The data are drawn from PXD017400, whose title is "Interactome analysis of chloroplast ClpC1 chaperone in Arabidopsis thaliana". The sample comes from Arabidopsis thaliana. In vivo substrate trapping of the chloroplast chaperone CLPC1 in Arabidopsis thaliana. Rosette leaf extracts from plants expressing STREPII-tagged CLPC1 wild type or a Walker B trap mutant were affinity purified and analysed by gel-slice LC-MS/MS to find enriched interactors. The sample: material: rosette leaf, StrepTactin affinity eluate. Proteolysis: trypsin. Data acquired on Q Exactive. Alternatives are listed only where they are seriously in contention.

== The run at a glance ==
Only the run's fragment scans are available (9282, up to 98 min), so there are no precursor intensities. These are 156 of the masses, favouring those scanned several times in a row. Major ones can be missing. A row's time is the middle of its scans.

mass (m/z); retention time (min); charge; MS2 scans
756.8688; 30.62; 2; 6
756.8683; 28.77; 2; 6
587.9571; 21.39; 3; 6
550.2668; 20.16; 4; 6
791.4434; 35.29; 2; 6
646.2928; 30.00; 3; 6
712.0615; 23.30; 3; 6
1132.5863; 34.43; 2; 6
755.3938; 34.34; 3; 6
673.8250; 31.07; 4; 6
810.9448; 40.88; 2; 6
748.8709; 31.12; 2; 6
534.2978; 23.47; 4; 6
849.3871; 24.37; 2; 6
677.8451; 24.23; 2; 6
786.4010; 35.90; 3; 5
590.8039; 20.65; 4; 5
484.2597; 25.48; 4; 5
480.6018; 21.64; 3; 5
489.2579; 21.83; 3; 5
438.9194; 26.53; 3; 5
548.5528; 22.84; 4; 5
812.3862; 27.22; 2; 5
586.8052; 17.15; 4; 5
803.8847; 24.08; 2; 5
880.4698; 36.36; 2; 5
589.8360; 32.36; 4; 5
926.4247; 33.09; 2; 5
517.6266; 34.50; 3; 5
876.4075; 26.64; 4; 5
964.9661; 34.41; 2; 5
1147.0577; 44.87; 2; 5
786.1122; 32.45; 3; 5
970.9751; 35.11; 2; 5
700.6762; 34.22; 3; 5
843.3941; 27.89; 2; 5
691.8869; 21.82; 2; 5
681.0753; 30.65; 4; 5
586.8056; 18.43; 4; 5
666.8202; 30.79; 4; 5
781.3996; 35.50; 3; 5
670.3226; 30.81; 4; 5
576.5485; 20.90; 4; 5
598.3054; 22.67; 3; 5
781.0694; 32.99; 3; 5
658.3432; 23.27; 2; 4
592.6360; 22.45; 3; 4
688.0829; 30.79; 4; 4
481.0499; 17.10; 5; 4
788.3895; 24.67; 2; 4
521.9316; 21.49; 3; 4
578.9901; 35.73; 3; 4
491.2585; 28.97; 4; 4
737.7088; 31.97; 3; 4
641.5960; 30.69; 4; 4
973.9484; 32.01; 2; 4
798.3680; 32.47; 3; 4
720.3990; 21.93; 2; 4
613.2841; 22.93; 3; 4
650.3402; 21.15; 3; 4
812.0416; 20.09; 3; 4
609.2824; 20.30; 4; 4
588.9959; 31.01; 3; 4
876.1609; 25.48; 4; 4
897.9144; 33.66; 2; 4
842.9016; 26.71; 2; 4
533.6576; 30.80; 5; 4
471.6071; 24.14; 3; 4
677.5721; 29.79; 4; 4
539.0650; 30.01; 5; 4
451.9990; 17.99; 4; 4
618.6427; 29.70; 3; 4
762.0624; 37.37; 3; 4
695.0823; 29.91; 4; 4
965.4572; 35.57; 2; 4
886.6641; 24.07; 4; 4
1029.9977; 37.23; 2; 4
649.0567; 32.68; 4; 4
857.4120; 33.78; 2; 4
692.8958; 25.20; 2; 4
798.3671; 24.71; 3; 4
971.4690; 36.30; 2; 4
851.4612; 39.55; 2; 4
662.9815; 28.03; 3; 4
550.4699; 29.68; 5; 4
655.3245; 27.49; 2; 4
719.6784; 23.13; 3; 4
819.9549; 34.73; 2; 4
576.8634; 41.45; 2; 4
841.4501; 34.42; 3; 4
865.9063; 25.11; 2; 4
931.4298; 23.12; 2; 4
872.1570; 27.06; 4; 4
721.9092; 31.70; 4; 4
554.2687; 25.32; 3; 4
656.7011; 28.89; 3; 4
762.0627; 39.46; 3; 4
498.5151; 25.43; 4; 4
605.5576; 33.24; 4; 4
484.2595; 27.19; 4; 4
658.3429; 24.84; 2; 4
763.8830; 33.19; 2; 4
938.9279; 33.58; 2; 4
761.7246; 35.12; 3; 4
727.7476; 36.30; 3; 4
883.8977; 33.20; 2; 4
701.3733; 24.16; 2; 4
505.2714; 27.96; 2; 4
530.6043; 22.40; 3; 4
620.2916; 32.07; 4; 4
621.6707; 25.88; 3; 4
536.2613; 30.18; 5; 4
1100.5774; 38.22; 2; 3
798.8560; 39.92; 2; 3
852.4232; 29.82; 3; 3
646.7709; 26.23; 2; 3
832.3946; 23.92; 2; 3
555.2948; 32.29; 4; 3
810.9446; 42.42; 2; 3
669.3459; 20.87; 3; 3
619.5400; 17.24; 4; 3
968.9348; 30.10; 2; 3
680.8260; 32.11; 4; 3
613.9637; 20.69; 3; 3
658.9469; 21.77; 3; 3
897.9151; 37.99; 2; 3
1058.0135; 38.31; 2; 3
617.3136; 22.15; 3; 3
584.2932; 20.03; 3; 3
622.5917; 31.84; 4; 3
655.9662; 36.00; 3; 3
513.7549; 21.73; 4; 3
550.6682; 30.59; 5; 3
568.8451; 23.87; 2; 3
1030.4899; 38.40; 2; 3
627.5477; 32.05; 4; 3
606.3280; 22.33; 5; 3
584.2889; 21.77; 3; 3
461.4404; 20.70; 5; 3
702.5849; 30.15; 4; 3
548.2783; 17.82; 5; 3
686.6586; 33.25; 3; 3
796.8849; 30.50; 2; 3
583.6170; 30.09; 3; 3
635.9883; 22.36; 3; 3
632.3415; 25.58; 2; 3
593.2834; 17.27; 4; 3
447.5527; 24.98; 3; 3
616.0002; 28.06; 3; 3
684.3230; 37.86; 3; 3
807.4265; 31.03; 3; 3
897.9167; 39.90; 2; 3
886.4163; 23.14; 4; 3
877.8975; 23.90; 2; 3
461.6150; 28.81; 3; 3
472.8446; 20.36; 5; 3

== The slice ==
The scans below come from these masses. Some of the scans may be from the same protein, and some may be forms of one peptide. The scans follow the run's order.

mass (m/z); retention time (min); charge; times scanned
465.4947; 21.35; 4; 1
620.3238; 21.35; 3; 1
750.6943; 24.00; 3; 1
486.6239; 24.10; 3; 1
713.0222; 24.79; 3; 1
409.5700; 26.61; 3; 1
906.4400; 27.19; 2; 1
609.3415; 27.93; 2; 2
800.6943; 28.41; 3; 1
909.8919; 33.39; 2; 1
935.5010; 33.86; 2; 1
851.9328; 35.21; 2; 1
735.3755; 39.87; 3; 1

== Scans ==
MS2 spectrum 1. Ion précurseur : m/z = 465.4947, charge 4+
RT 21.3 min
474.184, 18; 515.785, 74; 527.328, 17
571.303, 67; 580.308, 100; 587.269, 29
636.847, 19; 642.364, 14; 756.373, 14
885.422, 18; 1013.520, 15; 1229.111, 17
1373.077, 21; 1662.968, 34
First choice: SEEQLLEGGDRELQKK
Match confidence: strong
Source protein: Stromal processing peptidase, chloroplastic (SPP, Q9FIH8)
Ion assignments: 515.785 = y9(2+) | 580.308 = y10(2+) | 636.847 = y11(2+) | 474.184 = b4 | 587.269 = b5 | 571.303 = y10-H2O(2+)

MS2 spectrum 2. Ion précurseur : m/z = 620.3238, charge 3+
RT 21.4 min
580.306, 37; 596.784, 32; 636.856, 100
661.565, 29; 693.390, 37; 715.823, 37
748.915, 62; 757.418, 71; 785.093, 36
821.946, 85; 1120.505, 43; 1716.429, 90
First choice: SEEQLLEGGDRELQKK
Match confidence: strong
Source protein: Stromal processing peptidase, chloroplastic (SPP, Q9FIH8)
Ion assignments: 580.306 = y10(2+) | 693.390 = y12(2+) | 757.418 = y13(2+) | 821.946 = y14(2+)

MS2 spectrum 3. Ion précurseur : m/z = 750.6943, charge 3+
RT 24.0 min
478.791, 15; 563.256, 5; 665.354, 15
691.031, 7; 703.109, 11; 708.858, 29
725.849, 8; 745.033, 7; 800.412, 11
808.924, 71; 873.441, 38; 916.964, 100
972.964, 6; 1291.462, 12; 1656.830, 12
First choice: SDSQSELSSGNSDALAIEQRR
Match confidence: strong
Source protein: Brefeldin A-inhibited guanine nucleotide-exchange protein 3 (BIG3, Q9LPC5)
Ion assignments: 478.791 = y8(2+) | 665.354 = y12(2+) | 708.858 = y13(2+) | 808.924 = y15(2+) | 873.441 = y16(2+) | 916.964 = y17(2+) | 800.412 = y15-NH3(2+)

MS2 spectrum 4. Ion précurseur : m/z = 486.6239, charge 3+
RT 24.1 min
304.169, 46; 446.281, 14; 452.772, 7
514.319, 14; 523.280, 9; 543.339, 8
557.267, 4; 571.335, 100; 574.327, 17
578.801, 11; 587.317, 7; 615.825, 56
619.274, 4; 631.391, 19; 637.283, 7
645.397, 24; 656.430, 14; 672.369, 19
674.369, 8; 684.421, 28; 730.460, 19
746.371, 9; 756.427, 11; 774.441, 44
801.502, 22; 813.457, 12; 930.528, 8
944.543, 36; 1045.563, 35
First choice: RFPIGLEEQIKK
Match confidence: strong
Source protein: Stromal processing peptidase, chloroplastic (SPP, Q9FIH8)
Ion assignments: 645.397 = y5 | 774.441 = y6 | 944.543 = y8 | 514.319 = b4 | 571.335 = b5 | 684.421 = b6 | 813.457 = b7 | 756.427 = y6-H2O | 543.339 = a5 | 656.430 = a6

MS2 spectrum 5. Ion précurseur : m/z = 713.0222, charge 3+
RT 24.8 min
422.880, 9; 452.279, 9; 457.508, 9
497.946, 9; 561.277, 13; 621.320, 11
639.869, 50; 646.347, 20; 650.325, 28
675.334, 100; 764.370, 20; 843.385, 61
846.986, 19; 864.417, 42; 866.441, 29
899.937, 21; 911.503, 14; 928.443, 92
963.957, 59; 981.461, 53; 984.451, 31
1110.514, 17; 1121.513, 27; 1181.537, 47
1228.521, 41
First choice: LPAGLGGTFSN[+0.9840]EKTNTADQSK
Match confidence: moderate
Source protein: Stromal processing peptidase, chloroplastic (SPP, Q9FIH8), if the peptide is right
Ion assignments: 864.417 = y8 | 561.277 = y10(2+) | 843.385 = y16(2+) | 899.937 = y17(2+) | 928.443 = y18(2+) | 963.957 = y19(2+) | 452.279 = b5

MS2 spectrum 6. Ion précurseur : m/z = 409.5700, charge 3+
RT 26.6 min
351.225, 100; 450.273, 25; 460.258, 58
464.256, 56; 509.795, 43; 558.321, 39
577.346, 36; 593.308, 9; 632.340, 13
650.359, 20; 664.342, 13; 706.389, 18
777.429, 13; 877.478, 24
First choice: IVHNIEAVFGK
Match confidence: very strong
Source protein: Stromal processing peptidase, chloroplastic (SPP, Q9FIH8)
Ion assignments: 450.273 = y4 | 650.359 = y6 | 877.478 = y8 | 464.256 = b4 | 577.346 = b5 | 706.389 = b6 | 777.429 = b7 | 632.340 = y6-H2O

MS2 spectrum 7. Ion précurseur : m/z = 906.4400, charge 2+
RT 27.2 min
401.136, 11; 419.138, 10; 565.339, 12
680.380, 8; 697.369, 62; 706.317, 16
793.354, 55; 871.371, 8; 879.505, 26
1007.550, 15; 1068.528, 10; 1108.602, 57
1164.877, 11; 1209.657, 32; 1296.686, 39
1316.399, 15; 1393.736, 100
First choice: SESDPSTTQSVQGFITK
Match confidence: strong
Source protein: Brefeldin A-inhibited guanine nucleotide-exchange protein 3 (BIG3, Q9LPC5)
Ion assignments: 565.339 = y5 | 879.505 = y8 | 1007.550 = y9 | 1108.602 = y10 | 1209.657 = y11 | 1296.686 = y12 | 1393.736 = y13 | 697.369 = y13(2+) | 419.138 = b4 | 401.136 = b4-H2O

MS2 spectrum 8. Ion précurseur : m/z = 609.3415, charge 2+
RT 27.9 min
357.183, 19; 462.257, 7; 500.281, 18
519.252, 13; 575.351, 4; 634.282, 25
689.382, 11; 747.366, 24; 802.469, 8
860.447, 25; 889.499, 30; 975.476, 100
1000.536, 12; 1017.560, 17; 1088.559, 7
First choice: SLQSLNLESVK
Match confidence: very strong
Source protein: Stromal processing peptidase, chloroplastic (SPP, Q9FIH8)
Ion assignments: 462.257 = y4 | 689.382 = y6 | 802.469 = y7 | 889.499 = y8 | 1017.560 = y9 | 1000.536 = y9-NH3 | 500.281 = y9-H2O(2+)

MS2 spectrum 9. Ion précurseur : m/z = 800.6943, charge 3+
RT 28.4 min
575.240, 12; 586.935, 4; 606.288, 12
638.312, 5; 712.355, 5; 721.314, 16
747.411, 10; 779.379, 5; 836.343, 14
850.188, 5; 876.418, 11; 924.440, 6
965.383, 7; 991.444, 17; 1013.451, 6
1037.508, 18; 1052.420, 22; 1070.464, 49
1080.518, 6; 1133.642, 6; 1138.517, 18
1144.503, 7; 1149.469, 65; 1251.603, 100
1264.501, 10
First choice: IFDYVRQDVDPSEDDSTDQR
Match confidence: very strong
Source protein: Brefeldin A-inhibited guanine nucleotide-exchange protein 3 (BIG3, Q9LPC5)
Ion assignments: 606.288 = y5 | 721.314 = y6 | 836.343 = y7 | 965.383 = y8 | 1052.420 = y9 | 1149.469 = y10 | 575.240 = y10(2+) | 1264.501 = y11 | 1070.464 = y18(2+) | 1037.508 = b8 | 1251.603 = b10

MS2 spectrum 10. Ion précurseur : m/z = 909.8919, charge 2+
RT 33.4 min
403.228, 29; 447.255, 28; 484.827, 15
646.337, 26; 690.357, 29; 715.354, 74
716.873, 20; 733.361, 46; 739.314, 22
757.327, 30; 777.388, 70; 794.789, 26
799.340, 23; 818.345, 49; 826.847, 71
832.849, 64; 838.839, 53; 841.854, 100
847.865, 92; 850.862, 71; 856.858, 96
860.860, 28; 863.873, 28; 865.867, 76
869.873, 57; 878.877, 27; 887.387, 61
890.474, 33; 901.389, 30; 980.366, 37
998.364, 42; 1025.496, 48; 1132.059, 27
First choice: unassigned

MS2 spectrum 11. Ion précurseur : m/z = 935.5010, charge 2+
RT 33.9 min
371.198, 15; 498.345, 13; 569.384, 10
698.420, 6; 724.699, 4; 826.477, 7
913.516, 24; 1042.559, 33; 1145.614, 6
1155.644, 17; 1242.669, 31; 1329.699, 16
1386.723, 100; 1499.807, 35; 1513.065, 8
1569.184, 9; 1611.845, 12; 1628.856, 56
First choice: LQELGSSLESQEAPLLR
Match confidence: very strong
Source protein: Brefeldin A-inhibited guanine nucleotide-exchange protein 3 (BIG3, Q9LPC5)
Ion assignments: 498.345 = y4 | 569.384 = y5 | 698.420 = y6 | 826.477 = y7 | 913.516 = y8 | 1042.559 = y9 | 1155.644 = y10 | 1242.669 = y11 | 1329.699 = y12 | 1386.723 = y13 | 1499.807 = y14 | 1628.856 = y15 | 371.198 = b3 | 1611.845 = y15-NH3

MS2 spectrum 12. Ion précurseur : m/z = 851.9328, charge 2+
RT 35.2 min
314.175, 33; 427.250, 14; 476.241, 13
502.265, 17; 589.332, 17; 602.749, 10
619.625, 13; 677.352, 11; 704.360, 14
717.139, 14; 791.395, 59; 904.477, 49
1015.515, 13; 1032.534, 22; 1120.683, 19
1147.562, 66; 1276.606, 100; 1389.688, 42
First choice: IAELEDQLSDLTAER
Match confidence: very strong
Source protein: Structural maintenance of chromosomes protein 1 (SMC1, Q6Q1P4)
Ion assignments: 589.332 = y5 | 704.360 = y6 | 791.395 = y7 | 904.477 = y8 | 1032.534 = y9 | 1147.562 = y10 | 1276.606 = y11 | 1389.688 = y12 | 314.175 = b3 | 1015.515 = y9-NH3

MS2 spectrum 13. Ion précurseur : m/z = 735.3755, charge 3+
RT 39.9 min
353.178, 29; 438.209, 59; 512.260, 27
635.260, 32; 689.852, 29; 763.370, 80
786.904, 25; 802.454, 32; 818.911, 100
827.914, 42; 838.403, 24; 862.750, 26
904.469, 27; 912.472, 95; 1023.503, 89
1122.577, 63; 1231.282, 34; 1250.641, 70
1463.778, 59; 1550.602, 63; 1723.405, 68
First choice: [-17.0265]-QPTAGLQFQQVFLKDTDER
Match confidence: strong
Source protein: Stromal processing peptidase, chloroplastic (SPP, Q9FIH8)
Ion assignments: 635.260 = y5 | 763.370 = y6 | 1023.503 = y8 | 512.260 = y8(2+) | 1122.577 = y9 | 1250.641 = y10 | 689.852 = y11(2+) | 912.472 = y15(2+) | 818.911 = y13-NH3(2+)

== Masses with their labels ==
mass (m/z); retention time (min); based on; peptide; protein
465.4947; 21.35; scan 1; SEEQLLEGGDRELQKK; SPP
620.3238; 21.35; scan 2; SEEQLLEGGDRELQKK; SPP
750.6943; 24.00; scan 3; SDSQSELSSGNSDALAIEQRR; BIG3
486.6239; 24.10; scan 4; RFPIGLEEQIKK; SPP
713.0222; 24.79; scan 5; LPAGLGGTFSN[+0.9840]EKTNTADQSK (uncertain); SPP, if the peptide is right
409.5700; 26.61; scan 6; IVHNIEAVFGK; SPP
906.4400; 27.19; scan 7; SESDPSTTQSVQGFITK; BIG3
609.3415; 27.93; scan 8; SLQSLNLESVK; SPP
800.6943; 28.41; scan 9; IFDYVRQDVDPSEDDSTDQR; BIG3
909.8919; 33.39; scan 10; unknown; -
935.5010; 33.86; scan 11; LQELGSSLESQEAPLLR; BIG3
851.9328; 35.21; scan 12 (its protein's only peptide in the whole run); IAELEDQLSDLTAER; SMC1 (rests on one peptide)
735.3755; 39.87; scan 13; [-17.0265]-QPTAGLQFQQVFLKDTDER; SPP

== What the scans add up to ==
- Scans 1, 2, 4, 6, 8 and 13: 5 peptides of Stromal processing peptidase, chloroplastic (SPP, Q9FIH8). These scans cover residues 349-360, 393-403, 925-935, 990-1008 and 1047-1062 of its 1265 residues. Scan 5 may belong here too.
- Scans 3, 7, 9 and 11: 4 peptides of Brefeldin A-inhibited guanine nucleotide-exchange protein 3 (BIG3, Q9LPC5). These scans cover residues 233-249, 586-606, 1384-1403 and 1598-1614 of its 1750 residues.